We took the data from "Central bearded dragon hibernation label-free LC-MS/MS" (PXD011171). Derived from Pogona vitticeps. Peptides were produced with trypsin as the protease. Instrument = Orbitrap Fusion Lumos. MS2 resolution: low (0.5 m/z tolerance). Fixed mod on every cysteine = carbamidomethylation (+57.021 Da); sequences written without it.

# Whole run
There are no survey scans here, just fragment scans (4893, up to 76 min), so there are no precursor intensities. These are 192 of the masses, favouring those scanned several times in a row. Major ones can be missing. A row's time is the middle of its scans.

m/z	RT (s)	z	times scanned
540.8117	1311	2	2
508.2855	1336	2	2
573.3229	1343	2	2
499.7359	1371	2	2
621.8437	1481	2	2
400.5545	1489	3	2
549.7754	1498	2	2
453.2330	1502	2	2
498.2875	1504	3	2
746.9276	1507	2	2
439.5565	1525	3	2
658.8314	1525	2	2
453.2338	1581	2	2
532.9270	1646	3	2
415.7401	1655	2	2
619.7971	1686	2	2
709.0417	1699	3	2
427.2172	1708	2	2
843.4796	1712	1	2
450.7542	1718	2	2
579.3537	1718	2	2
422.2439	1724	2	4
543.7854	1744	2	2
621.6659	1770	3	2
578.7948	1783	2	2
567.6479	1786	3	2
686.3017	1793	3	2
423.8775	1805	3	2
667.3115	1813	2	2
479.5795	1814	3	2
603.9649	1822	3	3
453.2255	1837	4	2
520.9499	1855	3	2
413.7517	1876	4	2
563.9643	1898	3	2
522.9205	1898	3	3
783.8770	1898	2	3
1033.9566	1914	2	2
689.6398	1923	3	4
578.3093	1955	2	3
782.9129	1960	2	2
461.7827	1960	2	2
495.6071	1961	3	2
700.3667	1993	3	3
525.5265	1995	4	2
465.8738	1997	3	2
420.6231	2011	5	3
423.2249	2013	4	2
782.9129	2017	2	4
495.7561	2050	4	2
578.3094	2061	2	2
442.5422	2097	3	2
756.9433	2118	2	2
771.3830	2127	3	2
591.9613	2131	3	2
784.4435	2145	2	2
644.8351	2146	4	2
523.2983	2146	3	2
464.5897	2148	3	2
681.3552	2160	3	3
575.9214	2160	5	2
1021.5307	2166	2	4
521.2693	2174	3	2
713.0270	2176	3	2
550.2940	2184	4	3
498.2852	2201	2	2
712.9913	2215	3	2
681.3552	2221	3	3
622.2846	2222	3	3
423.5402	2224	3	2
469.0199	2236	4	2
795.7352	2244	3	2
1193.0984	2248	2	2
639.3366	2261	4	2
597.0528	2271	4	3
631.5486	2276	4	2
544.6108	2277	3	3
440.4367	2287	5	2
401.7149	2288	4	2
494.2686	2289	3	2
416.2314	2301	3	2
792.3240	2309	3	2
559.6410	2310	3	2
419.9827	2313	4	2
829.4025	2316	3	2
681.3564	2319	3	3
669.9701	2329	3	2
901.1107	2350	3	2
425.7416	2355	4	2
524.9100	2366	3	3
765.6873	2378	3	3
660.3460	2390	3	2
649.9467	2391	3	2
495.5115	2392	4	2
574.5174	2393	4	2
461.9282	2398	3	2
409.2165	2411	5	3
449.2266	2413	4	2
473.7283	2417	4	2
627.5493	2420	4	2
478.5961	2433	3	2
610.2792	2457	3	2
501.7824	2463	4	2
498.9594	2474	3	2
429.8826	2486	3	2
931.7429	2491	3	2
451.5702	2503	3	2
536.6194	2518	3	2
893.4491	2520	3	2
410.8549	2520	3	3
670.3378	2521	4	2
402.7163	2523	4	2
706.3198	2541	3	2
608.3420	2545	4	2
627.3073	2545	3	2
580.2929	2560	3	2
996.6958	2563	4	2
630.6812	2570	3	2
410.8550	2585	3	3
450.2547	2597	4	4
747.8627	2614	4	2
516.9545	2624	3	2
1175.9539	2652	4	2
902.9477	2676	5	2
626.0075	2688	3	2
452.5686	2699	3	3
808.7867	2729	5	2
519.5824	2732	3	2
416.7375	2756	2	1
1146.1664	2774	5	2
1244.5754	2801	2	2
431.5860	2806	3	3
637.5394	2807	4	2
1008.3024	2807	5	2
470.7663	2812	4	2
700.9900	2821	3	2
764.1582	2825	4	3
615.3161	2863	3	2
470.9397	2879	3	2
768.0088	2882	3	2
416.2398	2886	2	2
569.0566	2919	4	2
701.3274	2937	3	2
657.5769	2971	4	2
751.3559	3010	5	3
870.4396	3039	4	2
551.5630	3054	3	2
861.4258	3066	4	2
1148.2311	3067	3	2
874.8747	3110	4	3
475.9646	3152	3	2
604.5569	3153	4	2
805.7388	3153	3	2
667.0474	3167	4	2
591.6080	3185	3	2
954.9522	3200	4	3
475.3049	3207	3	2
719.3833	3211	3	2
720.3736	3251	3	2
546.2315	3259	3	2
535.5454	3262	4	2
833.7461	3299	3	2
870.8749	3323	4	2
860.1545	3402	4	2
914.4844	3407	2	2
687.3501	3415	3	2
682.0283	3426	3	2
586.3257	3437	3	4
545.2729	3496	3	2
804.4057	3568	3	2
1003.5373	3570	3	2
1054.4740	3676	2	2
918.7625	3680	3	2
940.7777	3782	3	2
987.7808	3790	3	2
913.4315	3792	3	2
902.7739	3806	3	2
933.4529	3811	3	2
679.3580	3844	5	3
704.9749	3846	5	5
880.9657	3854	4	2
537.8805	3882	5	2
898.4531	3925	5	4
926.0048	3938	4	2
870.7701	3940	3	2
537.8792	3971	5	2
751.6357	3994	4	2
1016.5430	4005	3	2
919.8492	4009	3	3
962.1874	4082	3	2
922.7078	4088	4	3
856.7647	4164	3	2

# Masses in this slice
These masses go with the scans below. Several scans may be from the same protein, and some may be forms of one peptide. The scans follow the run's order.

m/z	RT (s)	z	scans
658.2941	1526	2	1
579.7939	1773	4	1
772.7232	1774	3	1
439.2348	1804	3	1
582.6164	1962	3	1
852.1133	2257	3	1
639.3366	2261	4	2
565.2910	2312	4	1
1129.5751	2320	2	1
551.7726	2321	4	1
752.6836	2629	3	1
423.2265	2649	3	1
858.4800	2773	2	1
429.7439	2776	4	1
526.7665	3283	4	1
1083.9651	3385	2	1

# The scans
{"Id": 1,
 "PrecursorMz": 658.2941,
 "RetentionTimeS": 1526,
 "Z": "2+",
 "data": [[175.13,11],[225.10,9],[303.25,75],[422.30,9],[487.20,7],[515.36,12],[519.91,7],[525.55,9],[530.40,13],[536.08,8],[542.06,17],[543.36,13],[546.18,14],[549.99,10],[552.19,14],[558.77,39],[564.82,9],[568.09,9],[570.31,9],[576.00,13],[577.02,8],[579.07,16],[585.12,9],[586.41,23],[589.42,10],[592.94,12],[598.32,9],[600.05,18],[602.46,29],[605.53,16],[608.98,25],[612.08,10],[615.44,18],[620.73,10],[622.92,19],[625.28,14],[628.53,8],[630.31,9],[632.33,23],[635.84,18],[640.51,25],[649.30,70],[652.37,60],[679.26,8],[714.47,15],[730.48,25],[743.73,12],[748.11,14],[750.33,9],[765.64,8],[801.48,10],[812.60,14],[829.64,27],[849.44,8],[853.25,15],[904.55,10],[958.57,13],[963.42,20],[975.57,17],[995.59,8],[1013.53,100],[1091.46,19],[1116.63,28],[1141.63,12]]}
Peak assignments: y(1)+ 175.13, y(5)+ 679.26, y(6)+ 750.33, y(7)+ 849.44, y(8)+ 963.42, y(9)+ 1091.46, b(2)+ 225.10, b(10)+ 1141.63, y(4)-H2O+ or y(9)++ 546.18, parent-H2O++ 649.30
Likeliest peptide: SHKNVADDCNR
Chance of being right: 90%

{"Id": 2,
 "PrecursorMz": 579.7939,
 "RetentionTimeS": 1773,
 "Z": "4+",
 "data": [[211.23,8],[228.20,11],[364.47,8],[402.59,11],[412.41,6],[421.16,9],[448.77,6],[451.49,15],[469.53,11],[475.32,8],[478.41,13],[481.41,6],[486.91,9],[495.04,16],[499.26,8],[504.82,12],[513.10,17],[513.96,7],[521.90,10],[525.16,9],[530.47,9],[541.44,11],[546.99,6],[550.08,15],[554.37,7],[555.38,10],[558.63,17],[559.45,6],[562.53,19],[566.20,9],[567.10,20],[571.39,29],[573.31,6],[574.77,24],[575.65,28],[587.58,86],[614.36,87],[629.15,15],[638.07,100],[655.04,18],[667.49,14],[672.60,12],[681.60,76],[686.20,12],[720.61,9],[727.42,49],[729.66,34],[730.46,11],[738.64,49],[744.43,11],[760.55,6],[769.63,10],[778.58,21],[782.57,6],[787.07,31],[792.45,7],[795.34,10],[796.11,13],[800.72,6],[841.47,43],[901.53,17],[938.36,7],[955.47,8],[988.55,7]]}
Peak assignments: y(4)+ 530.47, y(5)+ 667.49, y(7)+ 901.53, y(7)++ 451.49, y(8)+ 988.55, y(8)++ 495.04, y(10)++ 587.58, y(11)++ 638.07, y(12)++ 681.60, y(13)++ 738.64, y(14)++ 795.34, b(2)+ 228.20, b(4)+ 412.41, b(5)+ 499.26, b(6)+ 614.36, b(7)+ 727.42, b(7)++ 364.47, b(8)+ 841.47, b(8)++ 421.16, b(9)+ 955.47, b(9)++ 478.41, b(10)++ 521.90, b(5)-H2O+ 481.41, parent-H2O++++ 575.65
Likeliest peptide: ARPSSDLNNSTGQSPHHKVQR
Chance of being right: 99%

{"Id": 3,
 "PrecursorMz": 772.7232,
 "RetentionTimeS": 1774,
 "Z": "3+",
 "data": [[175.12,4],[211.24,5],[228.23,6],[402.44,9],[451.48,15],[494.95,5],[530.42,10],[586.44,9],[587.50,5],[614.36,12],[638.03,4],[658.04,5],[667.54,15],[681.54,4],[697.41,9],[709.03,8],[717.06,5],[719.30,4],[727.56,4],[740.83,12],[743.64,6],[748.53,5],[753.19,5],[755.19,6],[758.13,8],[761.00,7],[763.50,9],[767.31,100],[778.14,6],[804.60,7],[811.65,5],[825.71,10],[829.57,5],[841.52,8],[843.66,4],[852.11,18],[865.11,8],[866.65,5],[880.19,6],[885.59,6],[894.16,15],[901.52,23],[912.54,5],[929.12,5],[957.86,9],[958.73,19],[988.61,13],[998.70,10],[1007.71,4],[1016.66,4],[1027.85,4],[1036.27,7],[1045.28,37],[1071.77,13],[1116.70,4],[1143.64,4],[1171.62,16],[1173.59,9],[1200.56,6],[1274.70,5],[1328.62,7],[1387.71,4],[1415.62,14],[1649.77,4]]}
The same neutral mass as scan 2, at another charge and at about the same time. Shared peaks include that scan's y(4)+, y(5)+, y(7)+, y(7)++, y(8)+, y(8)++, y(11)++ and y(12)++.
Peak assignments: y(1)+ 175.12, y(3)+ 402.44, y(4)+ 530.42, y(5)+ 667.54, y(6)+ 804.60, y(7)+ 901.52, y(7)++ 451.48, y(8)+ 988.61, y(8)++ 494.95, y(9)+ 1116.70, y(10)+ 1173.59, y(11)+ 1274.70, y(11)++ 638.03, y(12)++ 681.54, y(15)++ 852.11, y(19)++ 1045.28, y(19)+++ 697.41, b(2)+ 228.23, b(6)+ 614.36, b(7)+ 727.56, b(8)+ 841.52, b(11)+ 1143.64, b(12)+ 1200.56, b(13)+ 1328.62, b(14)+ 1415.62, b(16)+ 1649.77, b(16)++ 825.71, b(17)++ 894.16, b(18)++ 957.86, b(19)++ 1007.71, b(20)++ 1071.77, b(2)-NH3+ 211.24, b(19)-H2O++ 998.70, a(6)+ 586.44
Likeliest peptide: ARPSSDLNNSTGQSPHHKVQR
Chance of being right: 99%

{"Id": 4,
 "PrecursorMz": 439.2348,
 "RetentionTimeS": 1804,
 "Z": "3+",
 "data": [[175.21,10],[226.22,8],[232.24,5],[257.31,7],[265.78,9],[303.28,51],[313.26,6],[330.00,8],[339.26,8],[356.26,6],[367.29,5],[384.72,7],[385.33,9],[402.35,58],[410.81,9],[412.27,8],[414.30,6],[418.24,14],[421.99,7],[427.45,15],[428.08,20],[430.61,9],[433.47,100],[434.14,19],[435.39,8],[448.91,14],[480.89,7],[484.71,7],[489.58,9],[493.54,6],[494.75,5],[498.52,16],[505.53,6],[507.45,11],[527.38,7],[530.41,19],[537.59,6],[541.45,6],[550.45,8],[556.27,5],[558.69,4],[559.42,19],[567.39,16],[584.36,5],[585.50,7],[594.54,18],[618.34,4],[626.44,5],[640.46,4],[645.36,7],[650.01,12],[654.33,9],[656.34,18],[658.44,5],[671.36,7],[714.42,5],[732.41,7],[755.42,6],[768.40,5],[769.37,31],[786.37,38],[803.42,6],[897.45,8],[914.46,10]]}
Peak assignments: y(1)+ 175.21, y(2)+ 232.24, y(3)+ 303.28, y(4)+ 402.35, y(5)+ 530.41, y(5)++ 265.78, y(6)+ 645.36, y(7)+ 732.41, y(9)++ 480.89, y(11)++ 594.54, b(3)+ 356.26, b(5)+ 584.36, b(6)+ 671.36, b(7)+ 786.37, b(8)+ 914.46, b(9)++ 507.45, y(7)-H2O+ 714.42, b(3)-NH3+ 339.26, b(5)-NH3+ 567.39, b(6)-NH3+ 654.33, b(7)-H2O+ 768.40, b(8)-NH3+ 897.45, b(8)-H2O++ 448.91, b(9)-H2O++ 498.52, parent-H2O+++ 433.47
Likeliest peptide: QARPMSDKVAGR
Chance of being right: 99%

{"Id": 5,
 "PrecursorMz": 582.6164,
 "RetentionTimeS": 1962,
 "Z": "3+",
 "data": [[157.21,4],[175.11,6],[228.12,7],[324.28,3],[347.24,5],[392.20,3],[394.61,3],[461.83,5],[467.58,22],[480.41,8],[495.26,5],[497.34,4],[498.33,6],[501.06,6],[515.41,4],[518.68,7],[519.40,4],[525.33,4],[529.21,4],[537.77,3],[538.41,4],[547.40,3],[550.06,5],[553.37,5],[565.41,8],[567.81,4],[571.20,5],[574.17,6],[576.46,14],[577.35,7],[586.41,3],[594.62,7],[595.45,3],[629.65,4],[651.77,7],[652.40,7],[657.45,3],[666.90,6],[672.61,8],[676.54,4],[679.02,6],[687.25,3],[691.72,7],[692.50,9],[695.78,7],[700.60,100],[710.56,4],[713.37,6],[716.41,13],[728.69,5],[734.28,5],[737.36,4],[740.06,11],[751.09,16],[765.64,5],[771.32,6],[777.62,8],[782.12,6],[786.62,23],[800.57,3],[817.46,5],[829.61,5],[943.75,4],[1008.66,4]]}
Peak assignments: y(13)++ 700.60, y(13)+++ 467.58, y(14)++ 751.09, b(7)+ 672.61
Likeliest peptide: SSATPNNNTAPGAMTRR
Chance of being right: 99%

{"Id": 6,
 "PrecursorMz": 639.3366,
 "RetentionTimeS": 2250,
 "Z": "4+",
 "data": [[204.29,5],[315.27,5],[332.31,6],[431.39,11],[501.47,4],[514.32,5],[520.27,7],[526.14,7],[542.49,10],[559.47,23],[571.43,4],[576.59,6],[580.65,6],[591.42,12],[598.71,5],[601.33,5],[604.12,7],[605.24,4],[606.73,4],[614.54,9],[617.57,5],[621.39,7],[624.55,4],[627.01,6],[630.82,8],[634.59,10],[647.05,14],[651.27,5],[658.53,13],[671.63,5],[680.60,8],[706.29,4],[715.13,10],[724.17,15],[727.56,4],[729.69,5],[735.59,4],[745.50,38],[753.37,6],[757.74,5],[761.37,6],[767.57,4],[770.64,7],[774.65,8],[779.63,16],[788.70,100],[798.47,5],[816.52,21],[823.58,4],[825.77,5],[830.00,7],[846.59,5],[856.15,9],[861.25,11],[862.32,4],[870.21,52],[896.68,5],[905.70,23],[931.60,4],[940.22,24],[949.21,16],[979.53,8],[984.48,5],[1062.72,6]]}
Peak assignments: y(2)+ 204.29, y(3)+ 332.31, y(4)+ 431.39, y(5)+ 559.47, y(6)+ 658.53, y(7)+ 745.50, y(8)+ 816.52, y(9)+ 979.53, b(6)+ 621.39, b(8)+ 846.59, b(13)++ 680.60, b(14)++ 724.17, b(15)++ 788.70, b(16)++ 870.21, b(17)++ 905.70, b(18)++ 949.21, b(20)++ 1062.72, y(3)-NH3+ 315.27, y(7)-H2O+ 727.56, b(14)-H2O++ 715.13, b(15)-H2O++ 779.63, b(16)-H2O++ 861.25, b(18)-H2O++ 940.22
Likeliest peptide: APKRPAPKPEEASSEYASVQVQGK
Chance of being right: 99%

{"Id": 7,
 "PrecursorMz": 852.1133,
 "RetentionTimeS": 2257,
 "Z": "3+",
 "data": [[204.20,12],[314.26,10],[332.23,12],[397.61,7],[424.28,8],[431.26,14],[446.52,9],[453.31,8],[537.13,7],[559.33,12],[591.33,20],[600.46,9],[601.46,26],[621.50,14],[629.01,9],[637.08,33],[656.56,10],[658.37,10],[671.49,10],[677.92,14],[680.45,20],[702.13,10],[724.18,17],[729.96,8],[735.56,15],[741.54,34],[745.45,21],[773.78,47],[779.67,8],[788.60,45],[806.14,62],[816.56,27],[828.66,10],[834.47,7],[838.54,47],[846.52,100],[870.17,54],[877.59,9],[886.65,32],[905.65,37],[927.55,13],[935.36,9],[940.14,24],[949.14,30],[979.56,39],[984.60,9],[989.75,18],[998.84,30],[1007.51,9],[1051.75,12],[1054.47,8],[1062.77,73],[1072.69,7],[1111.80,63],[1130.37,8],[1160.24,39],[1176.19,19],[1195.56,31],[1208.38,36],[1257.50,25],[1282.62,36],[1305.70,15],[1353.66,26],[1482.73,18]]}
The same neutral mass as scan 6, in a different charge state and at about the same time. Recurring here: scan 6's y(2)+, y(3)+, y(4)+, y(5)+, y(6)+, y(7)+, y(8)+ and y(9)+.
Peak assignments: y(2)+ 204.20, y(3)+ 332.23, y(4)+ 431.26, y(5)+ 559.33, y(6)+ 658.37, y(7)+ 745.45, y(8)+ 816.56, y(9)+ 979.56, y(11)+ 1195.56, y(12)+ 1282.62, y(13)+ 1353.66, y(14)+ 1482.73, y(15)++ 806.14, y(20)++ 1051.75, b(4)+ 453.31, b(6)+ 621.50, b(8)+ 846.52, b(10)+ 1072.69, b(10)++ 537.13, b(11)++ 601.46, b(12)++ 637.08, b(13)++ 680.45, b(14)++ 724.18, b(15)++ 788.60, b(16)++ 870.17, b(17)++ 905.65, b(18)++ 949.14, b(19)++ 998.84, b(20)++ 1062.77, b(21)++ 1111.80, b(22)++ 1176.19, y(3)-H2O+ 314.26, b(13)-H2O++ 671.49, b(18)-H2O++ 940.14, y(23)+++ or b(8)-H2O+ 828.66
Likeliest peptide: APKRPAPKPEEASSEYASVQVQGK
Chance of being right: 99%

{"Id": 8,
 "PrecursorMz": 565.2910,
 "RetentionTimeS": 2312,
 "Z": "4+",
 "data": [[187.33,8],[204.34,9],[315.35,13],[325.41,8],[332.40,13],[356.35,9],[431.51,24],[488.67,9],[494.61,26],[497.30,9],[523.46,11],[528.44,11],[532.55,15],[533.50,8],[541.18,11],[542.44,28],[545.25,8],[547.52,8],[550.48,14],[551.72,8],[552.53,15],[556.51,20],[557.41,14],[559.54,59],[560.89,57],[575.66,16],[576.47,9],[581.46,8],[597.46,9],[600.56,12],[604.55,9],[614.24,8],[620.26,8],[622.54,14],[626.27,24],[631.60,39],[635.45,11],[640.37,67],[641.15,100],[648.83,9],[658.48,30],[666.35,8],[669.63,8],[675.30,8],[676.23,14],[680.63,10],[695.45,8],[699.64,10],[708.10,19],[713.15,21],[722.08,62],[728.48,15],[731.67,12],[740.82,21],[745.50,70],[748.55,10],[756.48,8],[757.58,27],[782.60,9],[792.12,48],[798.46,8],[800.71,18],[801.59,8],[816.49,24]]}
Compared with scan 6, the neutral mass is about 296.18 Da lighter. The peaks in common include that scan's y(2)+, y(3)+, y(5)+, y(6)+, y(7)+ and y(8)+. Shifted by that mass, divided by the ion's charge: scan 6's b(8)+ to 550.48 (b(5)+ here), b(13)++ to 532.55 (b(10)++ here), b(15)++ to 640.37 (b(12)++ here), b(16)++ to 722.08 (b(13)++ here), b(17)++ to 757.58 (b(14)++ here).
Peak assignments: y(2)+ 204.34, y(3)+ 332.40, y(5)+ 559.54, y(6)+ 658.48, y(7)+ 745.50, y(8)+ 816.49, b(5)+ 550.48, b(10)++ 532.55, b(12)++ 640.37, b(13)++ 722.08, b(14)++ 757.58, y(2)-NH3+ 187.33, y(7)-NH3+ 728.48, b(12)-H2O++ 631.60, b(15)-H2O++ 792.12, a(7)+ or b(14)-H2O++ 748.55, parent-H2O++++ 560.89
Likeliest peptide: RPAPKPEEASSEYASVQVQGK
Chance of being right: 99%

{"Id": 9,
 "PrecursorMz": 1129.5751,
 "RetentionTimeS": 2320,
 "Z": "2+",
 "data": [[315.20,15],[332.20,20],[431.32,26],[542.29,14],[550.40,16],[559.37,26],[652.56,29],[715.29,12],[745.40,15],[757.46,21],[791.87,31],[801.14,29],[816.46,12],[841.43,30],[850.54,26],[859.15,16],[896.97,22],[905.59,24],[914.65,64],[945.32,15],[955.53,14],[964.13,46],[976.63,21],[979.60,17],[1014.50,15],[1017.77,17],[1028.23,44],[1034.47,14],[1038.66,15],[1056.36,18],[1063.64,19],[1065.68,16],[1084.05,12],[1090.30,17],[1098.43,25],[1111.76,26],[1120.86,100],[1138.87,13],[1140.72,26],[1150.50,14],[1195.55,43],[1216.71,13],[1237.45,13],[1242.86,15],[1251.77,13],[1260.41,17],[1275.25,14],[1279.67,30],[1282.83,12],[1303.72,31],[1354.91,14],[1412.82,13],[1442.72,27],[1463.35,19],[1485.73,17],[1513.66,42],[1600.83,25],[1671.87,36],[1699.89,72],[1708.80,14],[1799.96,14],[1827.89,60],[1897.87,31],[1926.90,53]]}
Same neutral mass as scan 8, in a different charge state and at about the same time. Shared peaks include that scan's b(5)+, b(14)++, y(3)+, y(5)+, y(7)+ and y(8)+.
Peak assignments: y(3)+ 332.20, y(4)+ 431.32, y(5)+ 559.37, y(7)+ 745.40, y(8)+ 816.46, y(9)+ 979.60, y(11)+ 1195.55, y(16)+ 1708.80, b(5)+ 550.40, b(8)+ 905.59, b(9)+ 976.63, b(10)+ 1063.64, b(11)+ 1150.50, b(12)+ 1279.67, b(13)+ 1442.72, b(14)+ 1513.66, b(14)++ 757.46, b(15)+ 1600.83, b(15)++ 801.14, b(16)+ 1699.89, b(16)++ 850.54, b(17)+ 1827.89, b(17)++ 914.65, b(18)+ 1926.90, b(18)++ 964.13, b(19)++ 1028.23, y(3)-NH3+ 315.20, y(5)-NH3+ 542.29, a(14)+ 1485.73, a(16)+ 1671.87, a(17)+ 1799.96, parent-H2O++ 1120.86
Likeliest peptide: RPAPKPEEASSEYASVQVQGK
Chance of being right: 99%

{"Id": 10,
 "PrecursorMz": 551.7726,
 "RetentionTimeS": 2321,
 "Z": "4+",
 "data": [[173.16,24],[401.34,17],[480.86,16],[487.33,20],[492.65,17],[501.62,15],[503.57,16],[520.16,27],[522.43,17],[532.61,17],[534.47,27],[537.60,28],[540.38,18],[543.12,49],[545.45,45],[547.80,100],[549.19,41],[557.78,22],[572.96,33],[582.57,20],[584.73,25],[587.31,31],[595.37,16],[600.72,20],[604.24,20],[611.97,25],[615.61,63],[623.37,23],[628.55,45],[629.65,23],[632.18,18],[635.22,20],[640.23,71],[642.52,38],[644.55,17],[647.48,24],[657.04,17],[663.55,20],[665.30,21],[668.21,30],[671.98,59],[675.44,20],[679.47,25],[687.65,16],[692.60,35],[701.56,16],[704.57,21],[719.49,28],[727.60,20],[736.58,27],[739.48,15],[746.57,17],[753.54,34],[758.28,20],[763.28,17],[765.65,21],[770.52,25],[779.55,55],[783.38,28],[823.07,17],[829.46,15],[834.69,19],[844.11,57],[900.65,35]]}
Peak assignments: y(9)++ 480.86, y(10)++ 549.19, y(11)++ 584.73, y(12)++ 628.55, y(13)++ 671.98, y(15)++ 779.55, y(16)++ 844.11, y(17)++ 900.65, b(5)+ 647.48, b(12)++ 687.65, b(16)++ 829.46, b(10)-H2O++ 545.45
Likeliest peptide: KFEIESQSSAHEGGGLSERR
Chance of being right: 99%

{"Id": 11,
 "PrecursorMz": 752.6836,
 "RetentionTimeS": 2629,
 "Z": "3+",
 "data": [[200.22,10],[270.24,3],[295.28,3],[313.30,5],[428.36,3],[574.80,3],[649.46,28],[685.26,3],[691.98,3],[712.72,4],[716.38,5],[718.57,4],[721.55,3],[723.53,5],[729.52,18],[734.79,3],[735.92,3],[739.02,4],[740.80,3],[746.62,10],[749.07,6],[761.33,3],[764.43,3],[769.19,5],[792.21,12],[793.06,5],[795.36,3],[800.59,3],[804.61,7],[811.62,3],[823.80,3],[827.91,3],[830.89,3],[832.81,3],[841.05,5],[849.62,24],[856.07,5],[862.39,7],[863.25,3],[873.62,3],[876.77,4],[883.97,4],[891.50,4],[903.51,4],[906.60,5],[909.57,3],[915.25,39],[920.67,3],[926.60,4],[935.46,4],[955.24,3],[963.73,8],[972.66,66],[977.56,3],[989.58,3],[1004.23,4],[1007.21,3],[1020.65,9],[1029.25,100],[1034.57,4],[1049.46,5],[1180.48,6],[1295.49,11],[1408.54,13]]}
Peak assignments: y(5)+ 649.46, y(6)+ 764.43, y(7)+ 920.67, y(11)++ 691.98, y(12)++ 749.07, y(13)++ 792.21, y(14)++ 849.62, y(15)++ 915.25, y(16)++ 972.66, y(17)++ 1029.25, b(2)+ 200.22, b(3)+ 313.30, b(4)+ 428.36, b(14)++ 804.61, y(8)-NH3+ 1034.57, y(16)-H2O++ 963.73, b(3)-H2O+ 295.28
Likeliest peptide: AKIDMNSNNGCMRDPTLYR
Chance of being right: 99%

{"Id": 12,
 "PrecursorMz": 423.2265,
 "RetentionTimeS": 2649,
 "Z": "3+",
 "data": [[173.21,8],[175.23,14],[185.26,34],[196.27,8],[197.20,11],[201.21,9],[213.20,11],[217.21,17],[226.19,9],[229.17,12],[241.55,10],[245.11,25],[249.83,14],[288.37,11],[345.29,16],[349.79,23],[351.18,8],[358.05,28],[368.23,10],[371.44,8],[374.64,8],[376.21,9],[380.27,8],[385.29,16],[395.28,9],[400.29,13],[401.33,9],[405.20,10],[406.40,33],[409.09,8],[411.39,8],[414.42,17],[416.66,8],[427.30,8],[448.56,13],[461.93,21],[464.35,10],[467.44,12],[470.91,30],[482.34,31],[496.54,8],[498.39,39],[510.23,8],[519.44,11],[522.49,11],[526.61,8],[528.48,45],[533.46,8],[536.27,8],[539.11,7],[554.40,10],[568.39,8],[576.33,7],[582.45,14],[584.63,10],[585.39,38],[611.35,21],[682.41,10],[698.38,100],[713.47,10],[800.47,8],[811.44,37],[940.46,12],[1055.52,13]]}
Peak assignments: y(1)+ 175.23, y(2)+ 288.37, y(3)+ 345.29, y(3)++ 173.21, y(4)+ 482.34, y(5)+ 611.35, y(6)+ 698.38, y(6)++ 349.79, y(7)+ 811.44, y(7)++ 406.40, y(8)+ 940.46, y(8)++ 470.91, y(9)+ 1055.52, y(9)++ 528.48, b(2)+ 213.20, y(9)-H2O++ 519.44, a(2)+ 185.26
Likeliest peptide: VLDEISEHGIR
Chance of being right: 99%

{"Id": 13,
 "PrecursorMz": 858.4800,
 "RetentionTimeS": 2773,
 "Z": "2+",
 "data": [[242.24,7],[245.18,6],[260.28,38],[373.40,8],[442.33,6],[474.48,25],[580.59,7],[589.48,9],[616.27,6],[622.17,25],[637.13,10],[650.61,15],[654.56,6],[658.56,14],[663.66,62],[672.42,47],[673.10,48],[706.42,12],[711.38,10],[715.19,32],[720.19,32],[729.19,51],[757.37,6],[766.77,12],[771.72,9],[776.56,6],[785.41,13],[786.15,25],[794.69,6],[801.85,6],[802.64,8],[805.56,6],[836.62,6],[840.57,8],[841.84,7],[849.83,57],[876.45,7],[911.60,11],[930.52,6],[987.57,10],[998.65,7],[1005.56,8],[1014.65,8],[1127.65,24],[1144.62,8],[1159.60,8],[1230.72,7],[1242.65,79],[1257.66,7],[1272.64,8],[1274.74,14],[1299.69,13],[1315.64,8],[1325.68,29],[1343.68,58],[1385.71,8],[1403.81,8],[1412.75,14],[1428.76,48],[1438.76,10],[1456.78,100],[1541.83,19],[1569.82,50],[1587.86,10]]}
Peak assignments: y(2)+ 260.28, y(3)+ 373.40, y(4)+ 474.48, y(5)+ 589.48, y(7)+ 805.56, y(8)+ 876.45, y(9)+ 1005.56, y(11)+ 1274.74, y(12)+ 1403.81, y(13)++ 766.77, y(14)++ 801.85, b(4)+ 442.33, b(6)+ 711.38, b(7)+ 840.57, b(8)+ 911.60, b(9)+ 998.65, b(10)+ 1127.65, b(11)+ 1242.65, b(12)+ 1343.68, b(12)++ 672.42, b(13)+ 1456.78, b(13)++ 729.19, b(14)+ 1569.82, b(14)++ 785.41, y(2)-H2O+ 242.24, y(9)-H2O+ 987.57, y(10)-NH3+ 1144.62, y(11)-NH3+ 1257.66, y(12)-H2O+ 1385.71, b(12)-H2O+ 1325.68, b(13)-H2O+ 1438.76, a(12)+ 1315.64, a(14)+ 1541.83, parent-H2O++ 849.83
Likeliest peptide: IAKELREASEDTILK
Chance of being right: 99%

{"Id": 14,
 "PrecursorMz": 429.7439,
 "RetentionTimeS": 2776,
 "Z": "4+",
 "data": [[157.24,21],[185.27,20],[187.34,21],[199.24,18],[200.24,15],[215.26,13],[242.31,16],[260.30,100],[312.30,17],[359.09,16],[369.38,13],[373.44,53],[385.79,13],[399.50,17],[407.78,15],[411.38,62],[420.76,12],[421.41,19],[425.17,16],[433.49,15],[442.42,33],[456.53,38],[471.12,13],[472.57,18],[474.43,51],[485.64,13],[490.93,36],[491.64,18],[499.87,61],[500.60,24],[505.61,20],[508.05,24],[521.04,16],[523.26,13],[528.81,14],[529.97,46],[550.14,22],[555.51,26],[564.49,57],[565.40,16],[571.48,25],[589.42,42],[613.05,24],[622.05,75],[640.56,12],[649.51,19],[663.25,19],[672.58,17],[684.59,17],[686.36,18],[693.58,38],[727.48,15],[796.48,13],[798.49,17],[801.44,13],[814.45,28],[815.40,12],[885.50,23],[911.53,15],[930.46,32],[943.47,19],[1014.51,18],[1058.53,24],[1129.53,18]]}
Same neutral mass as scan 13, at another charge and at about the same time. The peaks in common include that scan's b(4)+, b(12)++, y(2)+, y(3)+, y(4)+ and y(5)+.
Peak assignments: y(2)+ 260.30, y(3)+ 373.44, y(3)++ 187.34, y(4)+ 474.43, y(5)+ 589.42, b(2)+ 185.27, b(4)+ 442.42, b(7)++ 420.76, b(8)++ 456.53, b(9)++ 499.87, b(10)++ 564.49, b(11)++ 622.05, b(12)++ 672.58, y(2)-H2O+ 242.31, y(5)-H2O+ 571.48, b(9)-H2O++ 490.93, b(11)-H2O++ 613.05, a(2)+ or b(3)++ 157.24, b(5)+ or b(10)-H2O++ 555.51, b(6)-H2O+ or y(12)-H2O++ 693.58
Likeliest peptide: IAKELREASEDTILK
Chance of being right: 99%

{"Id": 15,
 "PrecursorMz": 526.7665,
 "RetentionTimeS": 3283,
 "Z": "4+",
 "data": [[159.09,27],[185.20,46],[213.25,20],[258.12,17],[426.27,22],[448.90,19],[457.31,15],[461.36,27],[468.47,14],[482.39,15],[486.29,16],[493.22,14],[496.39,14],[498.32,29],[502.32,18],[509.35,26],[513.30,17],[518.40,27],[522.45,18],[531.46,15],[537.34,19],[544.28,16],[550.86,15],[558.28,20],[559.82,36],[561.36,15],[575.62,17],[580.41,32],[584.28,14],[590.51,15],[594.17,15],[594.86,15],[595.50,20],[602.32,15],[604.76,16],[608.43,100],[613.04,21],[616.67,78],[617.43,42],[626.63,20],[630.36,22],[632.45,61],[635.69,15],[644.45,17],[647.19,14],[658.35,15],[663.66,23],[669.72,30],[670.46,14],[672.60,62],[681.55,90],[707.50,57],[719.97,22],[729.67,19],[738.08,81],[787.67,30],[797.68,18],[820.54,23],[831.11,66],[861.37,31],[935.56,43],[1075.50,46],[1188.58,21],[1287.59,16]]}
Peak assignments: y(4)+ 544.28, y(8)++ 502.32, y(9)++ 559.82, y(11)++ 681.55, y(12)++ 738.08, y(13)++ 787.67, y(14)++ 831.11, b(2)+ 258.12, b(5)+ 630.36, b(3)-H2O+ 426.27, b(4)-H2O+ 513.30, a(5)+ 602.32, y(10)++ or y(15)+++ 616.67, parent-H2O++++ 522.45, imm(W) 159.09
Likeliest peptide: WAWSVIENDEDKSQKLR
Chance of being right: 99%

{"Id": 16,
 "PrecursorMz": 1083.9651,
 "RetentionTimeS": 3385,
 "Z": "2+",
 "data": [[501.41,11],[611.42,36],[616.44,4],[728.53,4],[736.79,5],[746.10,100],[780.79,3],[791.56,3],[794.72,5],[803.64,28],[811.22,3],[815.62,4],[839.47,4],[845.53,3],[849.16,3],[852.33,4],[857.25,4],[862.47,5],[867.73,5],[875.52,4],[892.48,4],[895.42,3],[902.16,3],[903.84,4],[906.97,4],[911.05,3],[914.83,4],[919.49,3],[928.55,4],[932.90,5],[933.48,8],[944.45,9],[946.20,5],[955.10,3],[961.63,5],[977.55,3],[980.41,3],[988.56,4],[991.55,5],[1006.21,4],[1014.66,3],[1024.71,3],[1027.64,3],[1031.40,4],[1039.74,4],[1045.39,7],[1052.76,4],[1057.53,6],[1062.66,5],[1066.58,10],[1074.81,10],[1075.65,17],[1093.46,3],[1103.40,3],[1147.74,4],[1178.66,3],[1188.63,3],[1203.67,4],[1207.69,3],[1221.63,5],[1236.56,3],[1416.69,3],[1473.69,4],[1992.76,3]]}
Peak assignments: y(4)+ 501.41, y(5)+ 616.44, y(8)+ 961.63, y(10)+ 1221.63, y(10)++ 611.42, y(13)++ 746.10, y(14)++ 803.64, b(9)+ 946.20, b(10)+ 1093.46, b(18)+ 1992.76, y(6)-NH3+ 728.53, y(8)-NH3+ 944.45, y(9)-NH3+ 1057.53, y(10)-H2O+ 1203.67, y(12)-NH3+ 1416.69, y(13)-NH3+ 1473.69, b(11)-H2O+ 1188.63
Likeliest peptide: [+42.0106]-MEGSDDGPDFLSEEDRGLR
Chance of being right: 99%

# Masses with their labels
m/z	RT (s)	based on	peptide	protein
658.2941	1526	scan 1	SHKNVADDCNR	SNX6
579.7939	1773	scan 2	ARPSSDLNNSTGQSPHHKVQR	MARK3
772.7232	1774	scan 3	ARPSSDLNNSTGQSPHHKVQR	MARK3
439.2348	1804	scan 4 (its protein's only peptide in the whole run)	QARPMSDKVAGR	KIF21A (rests on one peptide)
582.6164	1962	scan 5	SSATPNNNTAPGAMTRR	MARK3
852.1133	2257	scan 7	APKRPAPKPEEASSEYASVQVQGK	Tyrosine-protein phosphatase non-receptor type substrate 1-like (A0ABM5G532)
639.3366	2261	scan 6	APKRPAPKPEEASSEYASVQVQGK	Tyrosine-protein phosphatase non-receptor type substrate 1-like (A0ABM5G532)
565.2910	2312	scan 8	RPAPKPEEASSEYASVQVQGK	Tyrosine-protein phosphatase non-receptor type substrate 1-like (A0ABM5G532)
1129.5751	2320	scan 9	RPAPKPEEASSEYASVQVQGK	Tyrosine-protein phosphatase non-receptor type substrate 1-like (A0ABM5G532)
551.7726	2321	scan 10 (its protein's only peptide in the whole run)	KFEIESQSSAHEGGGLSERR	TCF20 (rests on one peptide)
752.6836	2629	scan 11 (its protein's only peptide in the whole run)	AKIDMNSNNGCMRDPTLYR	EPRS1 (rests on one peptide)
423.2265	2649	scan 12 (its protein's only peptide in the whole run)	VLDEISEHGIR	Septin-2 (A0A6J0UPD1) (rests on one peptide)
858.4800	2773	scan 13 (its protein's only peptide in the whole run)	IAKELREASEDTILK	ATP5ME (rests on one peptide)
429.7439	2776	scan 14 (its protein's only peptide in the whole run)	IAKELREASEDTILK	ATP5ME (rests on one peptide)
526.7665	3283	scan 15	WAWSVIENDEDKSQKLR	SCRN1
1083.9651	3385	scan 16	[+42.0106]-MEGSDDGPDFLSEEDRGLR	SNX6

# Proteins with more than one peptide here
- Scans 1 and 16: 2 peptides of Sorting nexin (SNX6, A0A6J0VBB4). These scans cover residues 2-20 and 237-247 of its 406 residues.
- Scans 2, 3 and 5: 2 peptides of MAP/microtubule affinity-regulating kinase 3 (MARK3, A0A6J0UV88). These scans cover residues 402-422 and 504-520 of its 767 residues.
- Scans 6, 7, 8 and 9: 2 peptides of Tyrosine-protein phosphatase non-receptor type substrate 1-like (LOC110086039, A0ABM5G532). These scans cover residues 473-496 of its 496 residues.